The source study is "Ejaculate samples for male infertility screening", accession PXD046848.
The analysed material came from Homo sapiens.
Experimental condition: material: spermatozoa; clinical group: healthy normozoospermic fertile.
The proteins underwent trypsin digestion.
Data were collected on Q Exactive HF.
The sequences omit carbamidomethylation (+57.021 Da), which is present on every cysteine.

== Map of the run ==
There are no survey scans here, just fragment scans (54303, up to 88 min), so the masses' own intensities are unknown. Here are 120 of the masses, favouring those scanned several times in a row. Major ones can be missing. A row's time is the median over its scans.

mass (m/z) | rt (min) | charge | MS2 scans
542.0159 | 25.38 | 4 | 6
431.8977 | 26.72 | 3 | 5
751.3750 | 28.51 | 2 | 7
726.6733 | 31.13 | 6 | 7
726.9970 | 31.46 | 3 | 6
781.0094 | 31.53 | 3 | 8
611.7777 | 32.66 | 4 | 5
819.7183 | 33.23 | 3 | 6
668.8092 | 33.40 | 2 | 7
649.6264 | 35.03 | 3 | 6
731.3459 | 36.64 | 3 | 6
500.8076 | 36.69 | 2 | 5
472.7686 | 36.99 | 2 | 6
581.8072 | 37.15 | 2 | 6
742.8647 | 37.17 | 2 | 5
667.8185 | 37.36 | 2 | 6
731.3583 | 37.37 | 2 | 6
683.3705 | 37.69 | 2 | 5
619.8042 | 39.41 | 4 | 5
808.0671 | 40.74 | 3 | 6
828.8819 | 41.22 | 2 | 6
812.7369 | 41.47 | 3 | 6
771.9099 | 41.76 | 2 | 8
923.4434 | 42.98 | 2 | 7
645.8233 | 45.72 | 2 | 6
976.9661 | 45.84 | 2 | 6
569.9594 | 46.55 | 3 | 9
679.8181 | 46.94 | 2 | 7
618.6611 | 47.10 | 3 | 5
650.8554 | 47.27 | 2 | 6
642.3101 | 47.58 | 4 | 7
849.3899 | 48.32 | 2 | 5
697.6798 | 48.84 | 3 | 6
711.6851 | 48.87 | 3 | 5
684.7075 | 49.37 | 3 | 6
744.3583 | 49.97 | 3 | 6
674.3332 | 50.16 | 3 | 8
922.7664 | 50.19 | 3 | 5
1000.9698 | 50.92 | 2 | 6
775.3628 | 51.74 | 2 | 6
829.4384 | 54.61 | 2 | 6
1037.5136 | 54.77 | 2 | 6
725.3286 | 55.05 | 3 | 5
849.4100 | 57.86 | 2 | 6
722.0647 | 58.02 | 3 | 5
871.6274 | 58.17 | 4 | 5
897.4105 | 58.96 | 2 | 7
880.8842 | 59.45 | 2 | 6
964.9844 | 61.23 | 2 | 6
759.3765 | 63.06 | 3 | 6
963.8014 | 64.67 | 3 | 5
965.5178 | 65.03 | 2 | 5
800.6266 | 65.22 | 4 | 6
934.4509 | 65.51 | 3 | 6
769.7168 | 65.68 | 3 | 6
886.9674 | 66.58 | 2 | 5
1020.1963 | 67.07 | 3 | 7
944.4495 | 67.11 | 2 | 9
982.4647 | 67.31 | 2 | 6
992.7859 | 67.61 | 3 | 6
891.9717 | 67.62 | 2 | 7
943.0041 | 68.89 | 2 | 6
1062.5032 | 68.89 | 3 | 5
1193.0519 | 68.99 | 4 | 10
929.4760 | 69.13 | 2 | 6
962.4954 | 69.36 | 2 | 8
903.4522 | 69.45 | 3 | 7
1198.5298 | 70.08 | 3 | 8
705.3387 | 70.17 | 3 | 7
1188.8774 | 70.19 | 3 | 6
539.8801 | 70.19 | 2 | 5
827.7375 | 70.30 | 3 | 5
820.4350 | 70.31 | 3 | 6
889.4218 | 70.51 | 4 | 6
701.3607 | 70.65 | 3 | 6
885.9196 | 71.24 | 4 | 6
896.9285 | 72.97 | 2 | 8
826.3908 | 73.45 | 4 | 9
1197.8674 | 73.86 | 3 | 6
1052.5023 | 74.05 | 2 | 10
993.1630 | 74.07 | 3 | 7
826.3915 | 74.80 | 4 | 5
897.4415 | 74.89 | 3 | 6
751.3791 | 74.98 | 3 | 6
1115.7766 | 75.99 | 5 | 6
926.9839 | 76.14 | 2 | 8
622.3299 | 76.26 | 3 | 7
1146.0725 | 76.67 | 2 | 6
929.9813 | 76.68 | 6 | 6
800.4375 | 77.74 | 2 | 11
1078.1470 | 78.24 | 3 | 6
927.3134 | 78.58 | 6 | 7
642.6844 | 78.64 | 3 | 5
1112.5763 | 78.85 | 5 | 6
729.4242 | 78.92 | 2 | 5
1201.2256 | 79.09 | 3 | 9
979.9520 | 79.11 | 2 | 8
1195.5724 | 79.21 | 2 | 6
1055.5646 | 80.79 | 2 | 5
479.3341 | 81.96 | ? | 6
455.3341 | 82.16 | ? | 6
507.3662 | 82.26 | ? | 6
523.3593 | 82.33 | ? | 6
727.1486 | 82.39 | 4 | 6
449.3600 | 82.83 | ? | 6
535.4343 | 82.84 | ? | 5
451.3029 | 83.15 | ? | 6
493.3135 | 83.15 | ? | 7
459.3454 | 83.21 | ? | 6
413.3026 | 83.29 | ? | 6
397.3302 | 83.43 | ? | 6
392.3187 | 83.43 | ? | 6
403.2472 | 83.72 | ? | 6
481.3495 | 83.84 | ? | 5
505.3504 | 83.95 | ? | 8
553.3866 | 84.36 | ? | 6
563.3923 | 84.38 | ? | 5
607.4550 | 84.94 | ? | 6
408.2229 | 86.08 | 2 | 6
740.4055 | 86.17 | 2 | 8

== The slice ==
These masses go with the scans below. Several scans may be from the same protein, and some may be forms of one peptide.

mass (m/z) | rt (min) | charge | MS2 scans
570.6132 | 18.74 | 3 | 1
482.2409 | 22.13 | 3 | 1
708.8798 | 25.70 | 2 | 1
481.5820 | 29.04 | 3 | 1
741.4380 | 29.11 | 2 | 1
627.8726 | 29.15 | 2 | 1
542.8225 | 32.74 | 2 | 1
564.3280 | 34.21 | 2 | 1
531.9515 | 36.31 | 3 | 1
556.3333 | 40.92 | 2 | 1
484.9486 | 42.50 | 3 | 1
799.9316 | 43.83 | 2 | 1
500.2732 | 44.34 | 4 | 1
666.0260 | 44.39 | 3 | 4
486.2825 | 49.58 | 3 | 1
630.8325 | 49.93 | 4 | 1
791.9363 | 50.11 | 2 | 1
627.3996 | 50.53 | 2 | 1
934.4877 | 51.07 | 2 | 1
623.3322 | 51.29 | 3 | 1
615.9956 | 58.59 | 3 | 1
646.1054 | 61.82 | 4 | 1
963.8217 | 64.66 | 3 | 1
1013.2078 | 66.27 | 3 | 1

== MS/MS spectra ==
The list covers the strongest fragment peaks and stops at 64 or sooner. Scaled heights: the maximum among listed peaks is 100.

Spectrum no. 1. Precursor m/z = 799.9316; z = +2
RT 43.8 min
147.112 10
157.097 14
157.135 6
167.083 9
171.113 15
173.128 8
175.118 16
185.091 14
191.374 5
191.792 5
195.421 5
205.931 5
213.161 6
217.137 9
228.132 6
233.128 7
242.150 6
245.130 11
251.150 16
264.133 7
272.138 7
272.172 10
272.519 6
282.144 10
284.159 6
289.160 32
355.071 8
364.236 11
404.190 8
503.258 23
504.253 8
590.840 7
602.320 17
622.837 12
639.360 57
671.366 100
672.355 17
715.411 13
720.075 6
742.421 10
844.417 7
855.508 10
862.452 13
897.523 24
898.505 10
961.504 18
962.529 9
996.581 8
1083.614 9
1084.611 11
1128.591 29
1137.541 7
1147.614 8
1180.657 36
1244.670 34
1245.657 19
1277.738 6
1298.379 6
Peak identities: 671.366 is y13²⁺; 1244.670 is y12; 503.258 is y5; 961.504 is y9; 602.320 is y6; 175.118 is y1; 171.113 is b2; 715.411 is y7; 862.452 is y8; 622.837 is y12²⁺; 1084.611 is y11-CH4SO isotope; 282.144 is internal-SPP; 272.172 is y2; 1083.614 is y11-CH4SO; 1147.614 is y11; 996.581 is y10-CH4SO; 590.840 is y12-CH4SO²⁺; 264.133 is internal-SPP-H2O; 284.159 is internal-PSV
Peptide call: IGSPPSVVM[+15.9949]LVGSSPR
Estimated confidence: 0.99

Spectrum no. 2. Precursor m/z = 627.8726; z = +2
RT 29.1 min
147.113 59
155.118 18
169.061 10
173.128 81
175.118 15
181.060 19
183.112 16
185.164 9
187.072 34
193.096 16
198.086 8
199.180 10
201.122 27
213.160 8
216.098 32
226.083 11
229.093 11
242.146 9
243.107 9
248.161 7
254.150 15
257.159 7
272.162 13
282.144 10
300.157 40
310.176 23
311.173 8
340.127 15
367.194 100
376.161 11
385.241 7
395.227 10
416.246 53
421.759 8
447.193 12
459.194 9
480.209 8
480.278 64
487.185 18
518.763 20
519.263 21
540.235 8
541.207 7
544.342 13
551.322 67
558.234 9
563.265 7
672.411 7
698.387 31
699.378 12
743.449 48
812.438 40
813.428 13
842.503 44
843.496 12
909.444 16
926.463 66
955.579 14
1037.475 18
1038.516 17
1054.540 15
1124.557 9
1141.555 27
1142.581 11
Peak identities: 147.113 is y1; 416.246 is y4; 743.449 is y7; 842.503 is y8; 300.157 is b3; 187.072 is b2; 955.579 is y9; 544.342 is y5; 272.162 is a3; 282.144 is b3-H2O; 169.061 is b2-H2O; 395.227 is b4-H2O; 421.759 is y8²⁺; 248.161 is y2; 672.411 is y6
Peptide call: EGIIVAQKPATK
Estimated confidence: 0.99

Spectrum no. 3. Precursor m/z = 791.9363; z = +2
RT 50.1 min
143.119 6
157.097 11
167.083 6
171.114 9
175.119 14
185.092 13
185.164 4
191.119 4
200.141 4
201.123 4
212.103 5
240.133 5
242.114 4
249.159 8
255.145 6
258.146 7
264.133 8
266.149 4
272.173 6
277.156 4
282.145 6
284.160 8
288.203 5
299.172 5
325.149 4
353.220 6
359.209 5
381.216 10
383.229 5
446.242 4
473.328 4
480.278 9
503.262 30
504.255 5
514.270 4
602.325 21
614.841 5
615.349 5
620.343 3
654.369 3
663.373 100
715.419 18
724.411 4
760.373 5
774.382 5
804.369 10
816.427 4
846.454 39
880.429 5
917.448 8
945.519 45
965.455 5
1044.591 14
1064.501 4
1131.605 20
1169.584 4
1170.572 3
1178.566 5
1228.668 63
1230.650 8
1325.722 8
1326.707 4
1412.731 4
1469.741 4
Relative to scan 1, this peptide measures about 15.99 Da lighter. The peaks in common include scan 1's b2, y1, y2, y5, y6 and y7. Moved by the same mass, divided by the ion's charge: that scan's y8 to 846.454, y9 to 945.519, y11 to 1131.605, y12 to 1228.668, y12²⁺ to 614.841.
Peak identities: 663.373 is y13²⁺; 1228.668 is y12; 945.519 is y9; 846.454 is y8; 503.262 is y5; 602.325 is y6; 1131.605 is y11; 715.419 is y7; 1044.591 is y10; 175.119 is y1; 185.092 is internal-SP; 157.097 is internal-VG; 381.216 is internal-PPSV; 171.114 is b2; 264.133 is internal-SPP-H2O; 1325.722 is y13; 284.160 is internal-PSV; 258.146 is b3; 282.145 is internal-SPP; 255.145 is y2-NH3; 143.119 is a2; 272.173 is y2; 167.083 is internal-SP-H2O; 383.229 is internal-PSVV; 615.349 is y12²⁺ isotope; 359.209 is y3; 240.133 is b3-H2O; 614.841 is y12²⁺; 266.149 is internal-PSV-H2O; 242.114 is internal-GSP; 514.270 is internal-PSVVM; 446.242 is y4; 1412.731 is y14; 620.343 is b7-H2O; 654.369 is y13-H2O²⁺
Peptide call: IGSPPSVVMLVGSSPR
Estimated confidence: 0.99

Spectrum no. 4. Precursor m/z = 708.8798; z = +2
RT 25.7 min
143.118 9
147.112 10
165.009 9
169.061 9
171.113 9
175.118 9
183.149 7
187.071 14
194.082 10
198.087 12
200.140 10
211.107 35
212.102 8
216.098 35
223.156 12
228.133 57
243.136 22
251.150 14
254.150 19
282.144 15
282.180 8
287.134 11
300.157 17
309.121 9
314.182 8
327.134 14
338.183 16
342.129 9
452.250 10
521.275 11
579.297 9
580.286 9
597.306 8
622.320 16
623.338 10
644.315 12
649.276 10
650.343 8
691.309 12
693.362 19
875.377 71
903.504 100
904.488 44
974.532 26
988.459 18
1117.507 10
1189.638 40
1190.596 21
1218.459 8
Peak identities: 903.504 is y8; 228.133 is b2; 1189.638 is y11; 211.107 is b2-NH3; 216.098 is internal-QS; 974.532 is y9; 693.362 is y6; 338.183 is y6-H2O²⁺; 622.320 is y5; 198.087 is internal-QS-H2O; 521.275 is y4; 287.134 is internal-SQA; 452.250 is y8²⁺; 147.112 is y1; 200.140 is a2; 282.180 is internal-APL; 650.343 is y12-H2O²⁺
Peptide call: VQSQAPLATCLTK
Estimated confidence: 0.99

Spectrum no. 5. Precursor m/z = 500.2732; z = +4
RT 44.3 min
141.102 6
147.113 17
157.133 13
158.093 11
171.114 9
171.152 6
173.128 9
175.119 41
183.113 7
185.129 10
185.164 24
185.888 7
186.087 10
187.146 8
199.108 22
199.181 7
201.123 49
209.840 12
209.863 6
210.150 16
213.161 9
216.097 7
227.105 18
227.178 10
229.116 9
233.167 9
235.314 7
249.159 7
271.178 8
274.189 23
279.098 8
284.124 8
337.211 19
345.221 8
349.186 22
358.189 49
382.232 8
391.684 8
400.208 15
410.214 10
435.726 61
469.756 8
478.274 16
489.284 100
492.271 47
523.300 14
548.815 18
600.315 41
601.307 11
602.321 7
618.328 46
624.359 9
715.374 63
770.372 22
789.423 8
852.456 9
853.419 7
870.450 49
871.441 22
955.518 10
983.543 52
Peak identities: 489.284 is y5; 715.374 is y7; 435.726 is b8²⁺; 983.543 is b9; 358.189 is y7²⁺; 870.450 is b8; 492.271 is b9²⁺; 618.328 is y6; 175.119 is y1; 600.315 is y6-H2O; 199.108 is internal-PE-CO; 349.186 is y7-H2O²⁺; 548.815 is b10²⁺; 227.105 is internal-PE; 400.208 is b7²⁺; 523.300 is b5; 157.133 is internal-AL-CO; 158.093 is y1-NH3; 410.214 is b4; 186.087 is internal-AN; 185.129 is internal-AL; 171.114 is internal-GL; 271.178 is y2-NH3; 284.124 is internal-PEG; 345.221 is y3; 853.419 is b8-NH3
Peptide call: KGSHIFEALLANPEGSGLR via the M+2 peak
Estimated confidence: 0.98

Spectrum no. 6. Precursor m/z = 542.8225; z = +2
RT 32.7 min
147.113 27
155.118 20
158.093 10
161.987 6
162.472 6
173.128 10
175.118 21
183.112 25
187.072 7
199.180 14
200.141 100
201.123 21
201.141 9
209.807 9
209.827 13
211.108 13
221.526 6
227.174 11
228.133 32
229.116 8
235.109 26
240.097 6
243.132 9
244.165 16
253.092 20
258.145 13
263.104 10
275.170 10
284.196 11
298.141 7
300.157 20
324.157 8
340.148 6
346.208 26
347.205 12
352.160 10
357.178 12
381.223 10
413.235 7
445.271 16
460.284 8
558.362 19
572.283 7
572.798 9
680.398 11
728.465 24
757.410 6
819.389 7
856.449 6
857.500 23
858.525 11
Peak identities: 200.141 is a2; 228.133 is b2; 147.113 is y1; 346.208 is y3; 728.465 is y7; 857.500 is y8; 300.157 is internal-LEG; 558.362 is y5; 445.271 is y4; 199.180 is internal-II-CO; 258.145 is y2-NH3; 211.108 is b2-NH3; 357.178 is b3; 284.196 is internal-GII; 227.174 is internal-II; 275.170 is y2; 243.132 is internal-LE; 413.235 is internal-LEGI; 187.072 is internal-EG; 340.148 is b3-NH3
Peptide call: NLEGIIVAQK
Estimated confidence: 0.99

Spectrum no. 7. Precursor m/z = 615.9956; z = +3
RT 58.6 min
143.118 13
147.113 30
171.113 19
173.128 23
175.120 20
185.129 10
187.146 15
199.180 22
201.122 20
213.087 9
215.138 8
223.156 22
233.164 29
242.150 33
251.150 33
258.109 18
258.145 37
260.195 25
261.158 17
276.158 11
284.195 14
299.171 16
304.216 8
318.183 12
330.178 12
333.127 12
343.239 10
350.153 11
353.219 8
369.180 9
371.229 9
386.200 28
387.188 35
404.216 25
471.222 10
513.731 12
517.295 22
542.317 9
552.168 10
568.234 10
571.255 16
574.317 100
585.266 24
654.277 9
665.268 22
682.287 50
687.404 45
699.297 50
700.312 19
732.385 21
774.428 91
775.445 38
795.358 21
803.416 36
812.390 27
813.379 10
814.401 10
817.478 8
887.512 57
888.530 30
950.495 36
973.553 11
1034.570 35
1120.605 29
Peak identities: 574.317 is y5; 774.428 is y7; 887.512 is y8; 682.287 is b6-NH3; 699.297 is b6; 687.404 is y6; 258.145 is y2-H2O; 1034.570 is y9; 387.188 is y3-NH3; 242.150 is b2; 147.113 is y1; 233.164 is internal-LF-CO; 386.200 is y3-H2O; 812.390 is b7; 404.216 is y3; 585.266 is b5; 173.128 is internal-LS-CO; 517.295 is y4; 795.358 is b7-NH3; 201.122 is internal-LS; 171.113 is internal-LG; 258.109 is internal-QE; 261.158 is internal-LF; 299.171 is internal-GLQ; 284.195 is internal-LGL; 143.118 is internal-LG-CO; 276.158 is y2; 568.234 is b5-NH3; 471.222 is b4; 371.229 is internal-LSLG
Peptide call: IQDNNNLFLSLGLQEK
Estimated confidence: 0.99

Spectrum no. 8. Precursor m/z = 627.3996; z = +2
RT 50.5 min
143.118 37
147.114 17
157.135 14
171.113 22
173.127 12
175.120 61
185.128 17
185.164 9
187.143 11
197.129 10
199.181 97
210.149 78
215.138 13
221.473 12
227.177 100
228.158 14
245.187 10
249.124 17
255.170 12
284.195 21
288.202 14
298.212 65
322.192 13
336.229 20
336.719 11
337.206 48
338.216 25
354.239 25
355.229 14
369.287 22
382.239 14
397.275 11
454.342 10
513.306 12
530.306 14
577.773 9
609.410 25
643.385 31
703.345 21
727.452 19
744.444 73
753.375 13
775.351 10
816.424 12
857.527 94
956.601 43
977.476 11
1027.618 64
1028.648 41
Peak identities: 227.177 is b2; 199.181 is a2; 857.527 is y8; 744.444 is y7; 298.212 is b3; 1027.618 is y10; 175.120 is y1; 956.601 is y9; 143.118 is internal-AV-CO; 643.385 is y6; 369.287 is a4; 171.113 is internal-AV; 284.195 is internal-LAV; 185.128 is internal-LA; 157.135 is internal-LA-CO; 530.306 is y5; 215.138 is internal-IT; 322.192 is y6²⁺; 397.275 is b4; 187.143 is internal-IT-CO; 197.129 is internal-IT-H2O
Peptide call: ILAVITIQAGVR
Estimated confidence: 0.99

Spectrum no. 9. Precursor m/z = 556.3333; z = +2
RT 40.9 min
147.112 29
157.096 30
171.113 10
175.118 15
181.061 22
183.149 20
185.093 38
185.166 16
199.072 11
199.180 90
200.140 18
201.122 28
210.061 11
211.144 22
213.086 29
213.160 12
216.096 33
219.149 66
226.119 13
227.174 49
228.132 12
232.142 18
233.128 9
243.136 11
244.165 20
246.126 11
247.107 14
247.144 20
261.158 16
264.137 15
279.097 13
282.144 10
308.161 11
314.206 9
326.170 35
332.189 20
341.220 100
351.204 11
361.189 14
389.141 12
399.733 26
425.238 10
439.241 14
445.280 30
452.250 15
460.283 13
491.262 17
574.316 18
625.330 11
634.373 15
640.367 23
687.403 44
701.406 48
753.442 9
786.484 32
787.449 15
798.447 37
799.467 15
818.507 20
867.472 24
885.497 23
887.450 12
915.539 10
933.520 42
Peak identities: 199.180 is a2; 227.174 is b2; 701.406 is y6; 798.447 is y7; 147.112 is y1; 399.733 is y7²⁺; 867.472 is y8-H2O; 885.497 is y8; 491.262 is y4; 261.158 is y2; 351.204 is y6²⁺; 282.144 is internal-SPP; 314.206 is b3
Peptide call: LLSPPIMVNK
Estimated confidence: 0.99

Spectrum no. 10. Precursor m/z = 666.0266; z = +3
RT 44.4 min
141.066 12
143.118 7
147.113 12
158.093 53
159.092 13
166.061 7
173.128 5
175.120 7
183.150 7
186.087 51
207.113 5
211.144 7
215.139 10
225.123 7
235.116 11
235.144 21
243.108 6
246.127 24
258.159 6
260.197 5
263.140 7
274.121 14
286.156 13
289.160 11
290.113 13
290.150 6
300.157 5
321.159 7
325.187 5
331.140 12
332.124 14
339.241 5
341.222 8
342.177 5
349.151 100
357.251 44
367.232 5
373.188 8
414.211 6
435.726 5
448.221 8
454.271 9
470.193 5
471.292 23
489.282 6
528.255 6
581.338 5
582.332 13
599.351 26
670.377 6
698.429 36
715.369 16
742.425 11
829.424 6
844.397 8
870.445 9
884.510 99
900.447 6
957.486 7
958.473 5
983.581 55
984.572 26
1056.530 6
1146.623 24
Peak identities: 158.093 is y1-NH3; 715.369 is y7; 870.445 is b8; 175.120 is y1; 829.424 is y8; 900.447 is y9; 489.282 is y5; 670.377 is b6; 435.726 is b8²⁺
Peptide call: KGSHIFEALLANPEGSGLR
Estimated confidence: 0.90
Probable co-eluting peptide: NAYVWVQNPLK (2+), giving 147.113 is y1; 186.087 is b2; 260.197 is y2; 349.151 is b3; 357.251 is y3; 448.221 is b4; 471.292 is y4; 599.351 is y5

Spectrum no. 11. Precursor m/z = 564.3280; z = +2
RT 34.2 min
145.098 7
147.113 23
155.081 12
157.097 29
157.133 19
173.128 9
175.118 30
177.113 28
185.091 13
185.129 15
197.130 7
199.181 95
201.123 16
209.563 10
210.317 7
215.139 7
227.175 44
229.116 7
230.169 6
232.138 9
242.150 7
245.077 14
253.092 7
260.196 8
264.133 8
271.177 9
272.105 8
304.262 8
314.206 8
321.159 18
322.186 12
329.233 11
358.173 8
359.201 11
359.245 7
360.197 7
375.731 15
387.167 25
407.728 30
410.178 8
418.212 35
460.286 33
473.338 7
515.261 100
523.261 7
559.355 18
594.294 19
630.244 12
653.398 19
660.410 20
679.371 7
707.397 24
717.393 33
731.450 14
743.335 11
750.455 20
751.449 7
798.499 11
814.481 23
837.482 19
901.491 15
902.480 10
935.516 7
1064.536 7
Compared with scan 9, this peptide measures about 15.99 Da heavier. The peaks in common include scan 9's b2, b3 and y1. Moved by the same mass, divided by the ion's charge: that scan's y6 to 717.393, y6²⁺ to 359.201, y7²⁺ to 407.728.
Peak identities: 199.181 is a2; 227.175 is b2; 717.393 is y6; 407.728 is y7²⁺; 147.113 is y1; 837.482 is y8-CH4SO; 653.398 is y6-CH4SO; 375.731 is y7-CH4SO²⁺; 359.201 is y6²⁺; 314.206 is b3; 360.197 is internal-IM[+15.9949]V
Peptide call: LLSPPIM[+15.9949]VNK
Estimated confidence: 0.90

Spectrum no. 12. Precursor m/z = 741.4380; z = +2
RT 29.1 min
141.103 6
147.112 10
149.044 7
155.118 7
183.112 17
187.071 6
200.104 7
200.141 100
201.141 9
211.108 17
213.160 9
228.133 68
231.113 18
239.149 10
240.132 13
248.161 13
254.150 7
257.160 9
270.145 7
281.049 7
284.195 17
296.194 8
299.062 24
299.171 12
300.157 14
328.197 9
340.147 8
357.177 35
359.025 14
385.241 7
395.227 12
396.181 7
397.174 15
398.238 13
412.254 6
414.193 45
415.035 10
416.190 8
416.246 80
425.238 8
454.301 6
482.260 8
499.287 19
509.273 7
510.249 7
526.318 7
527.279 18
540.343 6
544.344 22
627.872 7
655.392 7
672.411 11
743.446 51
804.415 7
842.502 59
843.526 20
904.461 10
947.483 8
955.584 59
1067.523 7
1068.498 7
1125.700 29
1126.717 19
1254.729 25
Against scan 2, this peptide measures about 227.13 Da heavier. The peaks in common include that scan's y1, y2, y4, y5, y6, y7, y8 and y9. Shifted by that mass: scan 2's b2 to 414.193 (b4 here), b3 to 527.279 (b5 here).
Peak identities: 200.141 is a2; 416.246 is y4; 228.133 is b2; 955.584 is y9; 842.502 is y8; 743.446 is y7; 414.193 is b4; 357.177 is b3; 1125.700 is y11; 1254.729 is y12; 544.344 is y5; 499.287 is a5; 527.279 is b5; 211.108 is b2-NH3; 284.195 is internal-GII; 397.174 is b4-NH3; 300.157 is internal-LEG; 248.161 is y2; 398.238 is y4-H2O; 299.171 is internal-VAQ; 672.411 is y6; 147.112 is y1; 213.160 is internal-IV; 257.160 is internal-QK; 328.197 is internal-AQK; 340.147 is b3-NH3; 270.145 is internal-PAT; 510.249 is b5-NH3; 627.872 is y12²⁺; 200.104 is internal-AQ; 509.273 is b5-H2O; 396.181 is b4-H2O; 412.254 is internal-IVAQ; 187.071 is internal-EG
Peptide call: NLEGIIVAQKPATK
Estimated confidence: 0.99

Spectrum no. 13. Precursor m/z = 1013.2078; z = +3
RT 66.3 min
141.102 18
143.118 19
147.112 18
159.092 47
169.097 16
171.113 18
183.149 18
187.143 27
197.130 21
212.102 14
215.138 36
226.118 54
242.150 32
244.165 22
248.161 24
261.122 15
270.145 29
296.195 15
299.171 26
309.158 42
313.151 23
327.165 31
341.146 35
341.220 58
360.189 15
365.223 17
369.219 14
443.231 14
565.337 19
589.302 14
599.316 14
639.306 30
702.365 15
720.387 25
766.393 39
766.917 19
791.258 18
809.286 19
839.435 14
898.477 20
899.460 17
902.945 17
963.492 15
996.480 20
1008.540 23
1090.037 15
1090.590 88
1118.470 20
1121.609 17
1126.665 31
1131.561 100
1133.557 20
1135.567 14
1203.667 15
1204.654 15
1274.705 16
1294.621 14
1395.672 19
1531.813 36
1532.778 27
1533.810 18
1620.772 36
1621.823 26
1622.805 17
Peak identities: 1131.561 is y11; 341.220 is y3; 215.138 is b2; 1620.772 is y15; 327.165 is internal-PQT; 639.306 is y12-NH3²⁺; 187.143 is a2; 720.387 is b6; 244.165 is y2; 197.130 is b2-H2O; 1395.672 is y13; 147.112 is y1; 171.113 is y3²⁺; 360.189 is internal-YPV; 963.492 is y9; 296.195 is internal-PVV; 1294.621 is y12
Peptide call: TLLQTYPVVSVTLPQTYPASTMTTTPPK via the M+2 peak
Estimated confidence: 0.90

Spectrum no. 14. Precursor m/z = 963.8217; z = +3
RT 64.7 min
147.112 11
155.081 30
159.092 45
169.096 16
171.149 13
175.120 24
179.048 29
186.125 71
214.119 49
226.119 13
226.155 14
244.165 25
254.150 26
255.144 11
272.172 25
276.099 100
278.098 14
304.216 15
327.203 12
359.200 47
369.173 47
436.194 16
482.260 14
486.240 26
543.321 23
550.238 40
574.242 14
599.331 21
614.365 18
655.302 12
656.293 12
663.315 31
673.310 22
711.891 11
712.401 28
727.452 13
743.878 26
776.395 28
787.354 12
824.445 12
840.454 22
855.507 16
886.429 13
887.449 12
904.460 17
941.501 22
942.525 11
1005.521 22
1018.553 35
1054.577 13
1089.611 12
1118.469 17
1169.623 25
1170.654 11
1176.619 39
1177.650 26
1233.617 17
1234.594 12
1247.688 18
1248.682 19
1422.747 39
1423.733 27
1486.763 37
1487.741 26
Peak identities: 359.200 is y3; 159.092 is imm. W; 1176.619 is y11; 1018.553 is y9; 272.172 is y2; 175.120 is y1; 543.321 is y5; 1248.682 is y12 isotope; 1247.688 is y12; 614.365 is y6; 855.507 is y8; 171.149 is a2; 727.452 is y7; 226.119 is internal-PGA; 327.203 is b3; 1089.611 is y10; 255.144 is y2-NH3
Peptide call: VVQGMGQGTEGPGAVSWASAYQLAALSPR via the M+1 peak
Estimated confidence: 0.90

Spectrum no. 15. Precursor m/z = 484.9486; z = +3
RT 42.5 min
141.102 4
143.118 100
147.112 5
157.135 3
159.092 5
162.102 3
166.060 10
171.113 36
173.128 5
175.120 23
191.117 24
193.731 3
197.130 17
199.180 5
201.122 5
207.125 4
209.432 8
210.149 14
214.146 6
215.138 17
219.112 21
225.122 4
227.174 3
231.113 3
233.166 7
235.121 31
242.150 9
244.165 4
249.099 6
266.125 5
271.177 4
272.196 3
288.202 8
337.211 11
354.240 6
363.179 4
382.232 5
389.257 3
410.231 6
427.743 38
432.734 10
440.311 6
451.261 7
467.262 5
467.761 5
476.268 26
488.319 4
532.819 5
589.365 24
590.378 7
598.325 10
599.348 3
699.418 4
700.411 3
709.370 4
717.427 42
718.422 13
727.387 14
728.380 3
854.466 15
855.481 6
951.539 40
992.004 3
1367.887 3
Peak identities: 143.118 is a2; 717.427 is y6; 951.539 is y8; 427.743 is y7²⁺; 171.113 is b2; 235.121 is internal-PH; 476.268 is y8²⁺; 191.117 is internal-AF-CO; 589.365 is y5; 175.120 is y1; 219.112 is internal-AF; 215.138 is internal-TI; 197.130 is internal-TI-H2O; 432.734 is b8²⁺; 242.150 is b3; 288.202 is y2; 266.125 is internal-HQ; 467.761 is y8-NH3²⁺; 173.128 is internal-TV-CO; 201.122 is internal-TV; 467.262 is y8-H2O²⁺; 532.819 is y9²⁺; 271.177 is y2-NH3; 699.418 is y6-H2O; 488.319 is y4; 363.179 is internal-PHQ; 207.125 is internal-PH-CO; 599.348 is b6; 700.411 is y6-NH3; 389.257 is y3
Peptide call: GLAFLPHQTVTIR
Estimated confidence: 0.99

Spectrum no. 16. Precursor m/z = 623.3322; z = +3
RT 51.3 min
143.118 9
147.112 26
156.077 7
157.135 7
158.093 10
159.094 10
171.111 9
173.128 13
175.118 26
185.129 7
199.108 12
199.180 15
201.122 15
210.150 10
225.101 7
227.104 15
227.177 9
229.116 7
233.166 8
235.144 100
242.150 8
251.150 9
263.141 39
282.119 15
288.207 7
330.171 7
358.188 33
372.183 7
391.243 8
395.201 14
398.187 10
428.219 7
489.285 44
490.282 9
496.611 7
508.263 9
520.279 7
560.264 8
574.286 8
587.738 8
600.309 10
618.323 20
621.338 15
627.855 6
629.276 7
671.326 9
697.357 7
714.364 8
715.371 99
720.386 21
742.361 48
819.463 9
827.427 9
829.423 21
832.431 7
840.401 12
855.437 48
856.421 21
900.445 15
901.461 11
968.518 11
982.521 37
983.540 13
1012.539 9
Against scan 10, this peptide measures about 128.08 Da lighter. The peaks in common include that scan's y1, y5, y7, y8 and y9. Shifted by that mass: scan 10's b8 to 742.361 (b7 here).
Peak identities: 715.371 is y7; 855.437 is b8; 742.361 is b7; 489.285 is y5; 358.188 is y7²⁺; 175.118 is y1; 829.423 is y8; 618.323 is y6; 282.119 is b3; 227.104 is internal-PE; 900.445 is y9; 395.201 is b4; 199.108 is internal-PE-CO; 968.518 is b9; 600.309 is y6-H2O; 158.093 is y1-NH3; 171.111 is internal-GL; 251.150 is internal-HI; 671.326 is b6; 143.118 is internal-GL-CO; 157.135 is internal-AL-CO; 697.357 is y7-H2O; 185.129 is internal-AL; 428.219 is b8²⁺; 288.207 is y2; 520.279 is b10²⁺
Peptide call: GSHIFEALLANPEGSGLR
Estimated confidence: 0.90

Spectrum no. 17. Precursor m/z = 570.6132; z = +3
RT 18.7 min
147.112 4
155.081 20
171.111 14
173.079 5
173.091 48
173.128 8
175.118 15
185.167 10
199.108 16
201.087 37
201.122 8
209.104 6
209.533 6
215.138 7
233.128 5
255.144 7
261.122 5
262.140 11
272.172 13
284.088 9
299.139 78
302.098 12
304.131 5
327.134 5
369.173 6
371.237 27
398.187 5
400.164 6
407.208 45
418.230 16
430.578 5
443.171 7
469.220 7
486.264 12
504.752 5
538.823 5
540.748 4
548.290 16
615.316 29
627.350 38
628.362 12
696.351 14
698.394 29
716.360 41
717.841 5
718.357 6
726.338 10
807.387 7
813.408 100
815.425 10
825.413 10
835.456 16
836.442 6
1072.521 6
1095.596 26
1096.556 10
Peak identities: 173.091 is a2; 627.350 is y5; 201.087 is b2; 698.394 is y6; 548.290 is y9²⁺; 418.230 is y7²⁺; 835.456 is y7; 175.118 is y1; 302.098 is internal-EGD; 284.088 is internal-EGD-H2O; 469.220 is internal-PYHA
Peptide call: AEEGDIPYHAPQQVR
Estimated confidence: 0.90
Probable co-eluting peptide: YYPTEDVPR (2+), giving 272.172 is y2; 327.134 is b2; 371.237 is y3; 486.264 is y4; 716.360 is y6; 813.408 is y7

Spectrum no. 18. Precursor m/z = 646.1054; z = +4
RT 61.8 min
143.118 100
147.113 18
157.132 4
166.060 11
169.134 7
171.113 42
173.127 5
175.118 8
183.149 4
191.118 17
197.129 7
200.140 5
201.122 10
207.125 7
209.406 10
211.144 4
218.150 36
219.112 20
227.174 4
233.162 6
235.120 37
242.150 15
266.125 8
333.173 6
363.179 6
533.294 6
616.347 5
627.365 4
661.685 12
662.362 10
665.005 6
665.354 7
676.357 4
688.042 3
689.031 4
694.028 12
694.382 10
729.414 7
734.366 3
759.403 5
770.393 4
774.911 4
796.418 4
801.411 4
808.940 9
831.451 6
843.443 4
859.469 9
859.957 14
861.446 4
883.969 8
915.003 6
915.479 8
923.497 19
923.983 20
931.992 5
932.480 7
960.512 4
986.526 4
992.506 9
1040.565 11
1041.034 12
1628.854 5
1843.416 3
Relative to scan 15, the neutral mass is about 1128.57 Da heavier. The peaks in common include scan 15's b2 and b3. Moved by the same mass, divided by the ion's charge: that scan's y8²⁺ to 1040.565 (y18²⁺ here).
Peak identities: 143.118 is a2; 171.113 is b2; 235.120 is internal-PH; 218.150 is y2; 219.112 is internal-AF; 923.497 is y16²⁺; 147.113 is y1; 191.118 is internal-AF-CO; 242.150 is b3; 661.685 is y17³⁺; 694.028 is y18³⁺; 1040.565 is y18²⁺; 201.122 is y2-NH3; 808.940 is y14²⁺; 859.469 is y15²⁺; 266.125 is internal-HQ; 169.134 is internal-PV-CO; 729.414 is y7; 197.129 is internal-PV; 207.125 is internal-PH-CO; 533.294 is y5; 363.179 is internal-PHQ; 333.173 is y3; 200.140 is y2-H2O; 759.403 is y13²⁺; 183.149 is internal-LP-CO; 211.144 is internal-LP
Peptide call: GLAFLPHQTVTIR[+14.0157]FPCPVSLDAK
Estimated confidence: 0.80

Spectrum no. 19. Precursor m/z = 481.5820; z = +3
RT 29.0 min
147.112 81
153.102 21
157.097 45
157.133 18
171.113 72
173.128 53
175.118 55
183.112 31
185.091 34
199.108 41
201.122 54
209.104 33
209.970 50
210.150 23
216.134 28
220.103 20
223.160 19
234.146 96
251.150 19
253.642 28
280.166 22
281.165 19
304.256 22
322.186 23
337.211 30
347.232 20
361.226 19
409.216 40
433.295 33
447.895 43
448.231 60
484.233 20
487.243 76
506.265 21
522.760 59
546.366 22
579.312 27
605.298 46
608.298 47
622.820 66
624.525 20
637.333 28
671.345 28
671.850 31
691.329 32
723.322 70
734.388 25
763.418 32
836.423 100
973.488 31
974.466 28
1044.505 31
Peak identities: 836.423 is y7; 234.146 is y2; 147.112 is y1; 487.243 is y8²⁺; 171.113 is a2; 723.322 is y6; 622.820 is y11²⁺; 522.760 is y9²⁺; 201.122 is internal-SL; 173.128 is internal-SL-CO; 608.298 is y5; 605.298 is b11²⁺; 157.097 is internal-PS-CO; 199.108 is b2; 409.216 is b8-H2O²⁺; 185.091 is internal-PS; 209.104 is internal-AH; 1044.505 is y9; 671.850 is y12²⁺ isotope; 973.488 is y8; 183.112 is internal-SL-H2O; 216.134 is y2-H2O; 671.345 is y12²⁺; 579.312 is y10²⁺; 322.186 is internal-LAH; 347.232 is y3; 251.150 is internal-HL
Peptide call: TPSLAHLDTCLSK
Estimated confidence: 0.99

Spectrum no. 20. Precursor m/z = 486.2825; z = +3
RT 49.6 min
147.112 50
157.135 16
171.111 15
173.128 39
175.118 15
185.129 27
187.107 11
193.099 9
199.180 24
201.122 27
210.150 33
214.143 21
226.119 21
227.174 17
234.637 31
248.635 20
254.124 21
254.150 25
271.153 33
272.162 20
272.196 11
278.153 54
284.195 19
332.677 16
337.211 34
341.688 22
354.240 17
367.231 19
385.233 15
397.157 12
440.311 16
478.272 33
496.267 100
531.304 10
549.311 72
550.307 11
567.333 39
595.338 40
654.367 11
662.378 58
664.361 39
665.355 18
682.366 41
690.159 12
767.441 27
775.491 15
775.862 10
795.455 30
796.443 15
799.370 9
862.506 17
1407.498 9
Peak identities: 496.267 is b4; 549.311 is y5; 278.153 is y2; 147.112 is y1; 682.366 is b6; 595.338 is b5; 664.361 is b6-H2O; 271.153 is b2; 478.272 is y4; 795.455 is b7; 185.129 is internal-LA; 254.150 is internal-LAS-H2O; 341.688 is b6²⁺; 254.124 is b2-NH3; 226.119 is internal-PQ; 248.635 is b4²⁺; 272.162 is internal-LAS; 862.506 is y8; 332.677 is b6-H2O²⁺; 157.135 is internal-LA-CO; 775.491 is y7; 187.107 is internal-VS; 531.304 is y5-H2O
Peptide call: NRPQVSLLASIMK
Estimated confidence: 0.99

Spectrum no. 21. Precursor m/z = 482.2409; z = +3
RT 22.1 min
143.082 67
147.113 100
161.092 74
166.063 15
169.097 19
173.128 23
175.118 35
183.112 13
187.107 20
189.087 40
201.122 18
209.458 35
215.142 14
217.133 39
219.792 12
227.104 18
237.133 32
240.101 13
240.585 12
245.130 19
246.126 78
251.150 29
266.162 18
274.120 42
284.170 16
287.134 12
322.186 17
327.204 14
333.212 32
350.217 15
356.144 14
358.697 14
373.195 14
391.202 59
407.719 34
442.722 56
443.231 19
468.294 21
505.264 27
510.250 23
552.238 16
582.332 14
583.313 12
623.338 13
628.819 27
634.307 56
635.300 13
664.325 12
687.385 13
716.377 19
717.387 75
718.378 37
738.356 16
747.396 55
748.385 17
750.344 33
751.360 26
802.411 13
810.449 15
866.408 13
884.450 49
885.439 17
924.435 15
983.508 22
Peak identities: 147.113 is y1; 161.092 is a2; 442.722 is y8²⁺; 634.307 is y6; 747.396 is y7; 884.450 is y8; 189.087 is b2; 333.212 is y3; 505.264 is y5; 628.819 is y11²⁺; 510.250 is internal-CLVH; 983.508 is y9; 350.217 is internal-LVH
Peptide call: STCLVHIEGDSVK
Estimated confidence: 0.99

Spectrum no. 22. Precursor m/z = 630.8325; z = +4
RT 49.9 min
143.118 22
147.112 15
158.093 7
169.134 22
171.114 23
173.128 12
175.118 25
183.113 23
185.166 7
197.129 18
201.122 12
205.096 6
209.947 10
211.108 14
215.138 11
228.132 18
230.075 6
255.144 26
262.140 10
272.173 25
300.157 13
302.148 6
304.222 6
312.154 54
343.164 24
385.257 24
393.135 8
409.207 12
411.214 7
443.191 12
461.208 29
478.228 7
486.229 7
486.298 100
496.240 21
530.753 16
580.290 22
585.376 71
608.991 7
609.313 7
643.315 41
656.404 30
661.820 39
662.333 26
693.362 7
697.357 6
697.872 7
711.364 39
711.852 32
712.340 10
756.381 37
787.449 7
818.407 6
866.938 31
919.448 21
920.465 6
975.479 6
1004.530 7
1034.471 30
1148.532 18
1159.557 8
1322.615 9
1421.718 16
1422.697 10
Peak identities: 486.298 is y4; 585.376 is y5; 312.154 is internal-PVD; 661.820 is b12²⁺; 711.364 is b13²⁺; 866.938 is b16²⁺; 656.404 is y6; 255.144 is y2-NH3; 272.173 is y2; 175.118 is y1; 385.257 is y3; 171.114 is b2; 183.113 is internal-VT-H2O; 143.118 is a2; 169.134 is internal-VP-CO; 580.290 is b11²⁺; 197.129 is internal-VP; 1421.718 is b13; 530.753 is b10²⁺; 300.157 is b3; 201.122 is internal-VT; 173.128 is internal-VT-CO; 215.138 is internal-TL; 712.340 is b20³⁺; 1322.615 is b12; 1159.557 is b11; 787.449 is y7; 158.093 is y1-NH3; 486.229 is b5
Peptide call: VAEEGDKPPHVYVPVDMAVTLPR via the M+1 peak
Estimated confidence: 0.99

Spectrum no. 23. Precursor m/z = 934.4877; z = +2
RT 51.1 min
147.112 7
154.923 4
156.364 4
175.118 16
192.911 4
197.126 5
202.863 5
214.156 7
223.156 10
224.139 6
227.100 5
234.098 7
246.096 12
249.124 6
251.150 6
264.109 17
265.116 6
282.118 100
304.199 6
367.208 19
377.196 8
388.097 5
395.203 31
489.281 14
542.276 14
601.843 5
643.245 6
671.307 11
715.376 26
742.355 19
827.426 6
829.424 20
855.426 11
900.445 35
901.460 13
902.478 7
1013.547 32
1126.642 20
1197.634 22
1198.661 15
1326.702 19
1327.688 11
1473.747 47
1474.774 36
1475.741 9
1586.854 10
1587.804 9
Same neutral mass as scan 16, in a different charge state and at about the same time. Shared peaks include that scan's b4, b7, b8, y1, y5, y7, y8 and y9.
Peak identities: 282.118 is b3; 1473.747 is y14; 900.445 is y9; 1013.547 is y10; 395.203 is b4; 715.376 is y7; 1126.642 is y11; 829.424 is y8; 367.208 is a4; 1326.702 is y13; 742.355 is b7; 264.109 is b3-H2O; 175.118 is y1; 542.276 is b5; 489.281 is y5; 671.307 is b6; 855.426 is b8; 1586.854 is y15; 223.156 is internal-HI-CO; 377.196 is b4-H2O; 251.150 is internal-HI
Peptide call: GSHIFEALLANPEGSGLR
Estimated confidence: 0.99

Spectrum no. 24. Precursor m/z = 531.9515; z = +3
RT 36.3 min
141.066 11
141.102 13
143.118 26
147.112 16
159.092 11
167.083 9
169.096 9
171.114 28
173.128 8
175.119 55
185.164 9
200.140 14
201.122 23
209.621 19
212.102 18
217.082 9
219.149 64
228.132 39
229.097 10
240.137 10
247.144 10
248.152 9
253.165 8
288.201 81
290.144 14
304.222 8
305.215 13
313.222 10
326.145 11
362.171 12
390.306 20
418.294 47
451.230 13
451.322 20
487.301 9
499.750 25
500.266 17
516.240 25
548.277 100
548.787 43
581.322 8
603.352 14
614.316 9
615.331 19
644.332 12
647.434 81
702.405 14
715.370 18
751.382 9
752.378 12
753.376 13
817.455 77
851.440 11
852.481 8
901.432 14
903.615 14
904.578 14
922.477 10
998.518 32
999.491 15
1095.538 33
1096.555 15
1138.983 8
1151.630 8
Peak identities: 548.277 is y9²⁺; 175.119 is y1; 228.132 is b3; 1095.538 is y9; 998.518 is y8; 171.114 is b2; 143.118 is a2; 516.240 is y4; 499.750 is y8²⁺; 715.370 is y6; 290.144 is y2; 200.140 is a3; 901.432 is y7; 451.230 is y7²⁺; 644.332 is y5; 159.092 is imm. W
Peptide call: LGGLSAPPWAKPEDR
Estimated confidence: 0.99

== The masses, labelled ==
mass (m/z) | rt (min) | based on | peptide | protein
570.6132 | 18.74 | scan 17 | AEEGDIPYHAPQQVR | IQCN
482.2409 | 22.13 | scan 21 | STCLVHIEGDSVK | IQCN
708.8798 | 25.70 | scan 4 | VQSQAPLATCLTK | IQCN
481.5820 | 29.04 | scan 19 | TPSLAHLDTCLSK | IQCN
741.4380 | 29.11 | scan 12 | NLEGIIVAQKPATK | TMCO2
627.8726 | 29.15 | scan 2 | EGIIVAQKPATK | TMCO2
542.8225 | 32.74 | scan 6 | NLEGIIVAQK | TMCO2
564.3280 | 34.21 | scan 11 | LLSPPIM[+15.9949]VNK | IQCN
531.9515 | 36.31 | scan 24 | LGGLSAPPWAKPEDR | IQCN
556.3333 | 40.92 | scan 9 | LLSPPIMVNK | IQCN
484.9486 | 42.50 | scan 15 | GLAFLPHQTVTIR | IQCN
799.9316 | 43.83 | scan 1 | IGSPPSVVM[+15.9949]LVGSSPR | IQCN
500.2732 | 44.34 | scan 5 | KGSHIFEALLANPEGSGLR via the M+2 peak | TMCO2
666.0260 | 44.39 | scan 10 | KGSHIFEALLANPEGSGLR | TMCO2
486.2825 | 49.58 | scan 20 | NRPQVSLLASIMK | IQCN
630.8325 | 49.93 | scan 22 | VAEEGDKPPHVYVPVDMAVTLPR via the M+1 peak | IQCN
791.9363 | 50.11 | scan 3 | IGSPPSVVMLVGSSPR | IQCN
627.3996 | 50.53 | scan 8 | ILAVITIQAGVR | IQCN
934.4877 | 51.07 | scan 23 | GSHIFEALLANPEGSGLR | TMCO2
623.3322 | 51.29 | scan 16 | GSHIFEALLANPEGSGLR | TMCO2
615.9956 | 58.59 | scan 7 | IQDNNNLFLSLGLQEK | TMCO2
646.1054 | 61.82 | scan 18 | GLAFLPHQTVTIR[+14.0157]FPCPVSLDAK (uncertain) | IQCN, if the peptide is right
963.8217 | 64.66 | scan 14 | VVQGMGQGTEGPGAVSWASAYQLAALSPR via the M+1 peak | IQCN
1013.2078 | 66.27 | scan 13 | TLLQTYPVVSVTLPQTYPASTMTTTPPK via the M+2 peak | IQCN

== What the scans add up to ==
- Scans 1, 3, 4, 8, 9, 11, 13, 14, 15, 17, 19, 20, 21, 22 and 24: 13 peptides of IQ domain-containing protein N (IQCN, Q9H0B3). These scans cover residues 158-172, 181-190, 234-246, 268-280, 338-365, 427-439, 637-659, 703-715, 729-741, 788-802, 927-938, 1052-1067 and 1080-1108 of its 1180 residues. Scan 18 may belong here too.
- Scans 2, 5, 6, 7, 10, 12, 16 and 23: 6 peptides of Transmembrane and coiled-coil domain-containing protein 2 (TMCO2, Q7Z6W1). These scans cover residues 94-128 and 142-155 of its 182 residues.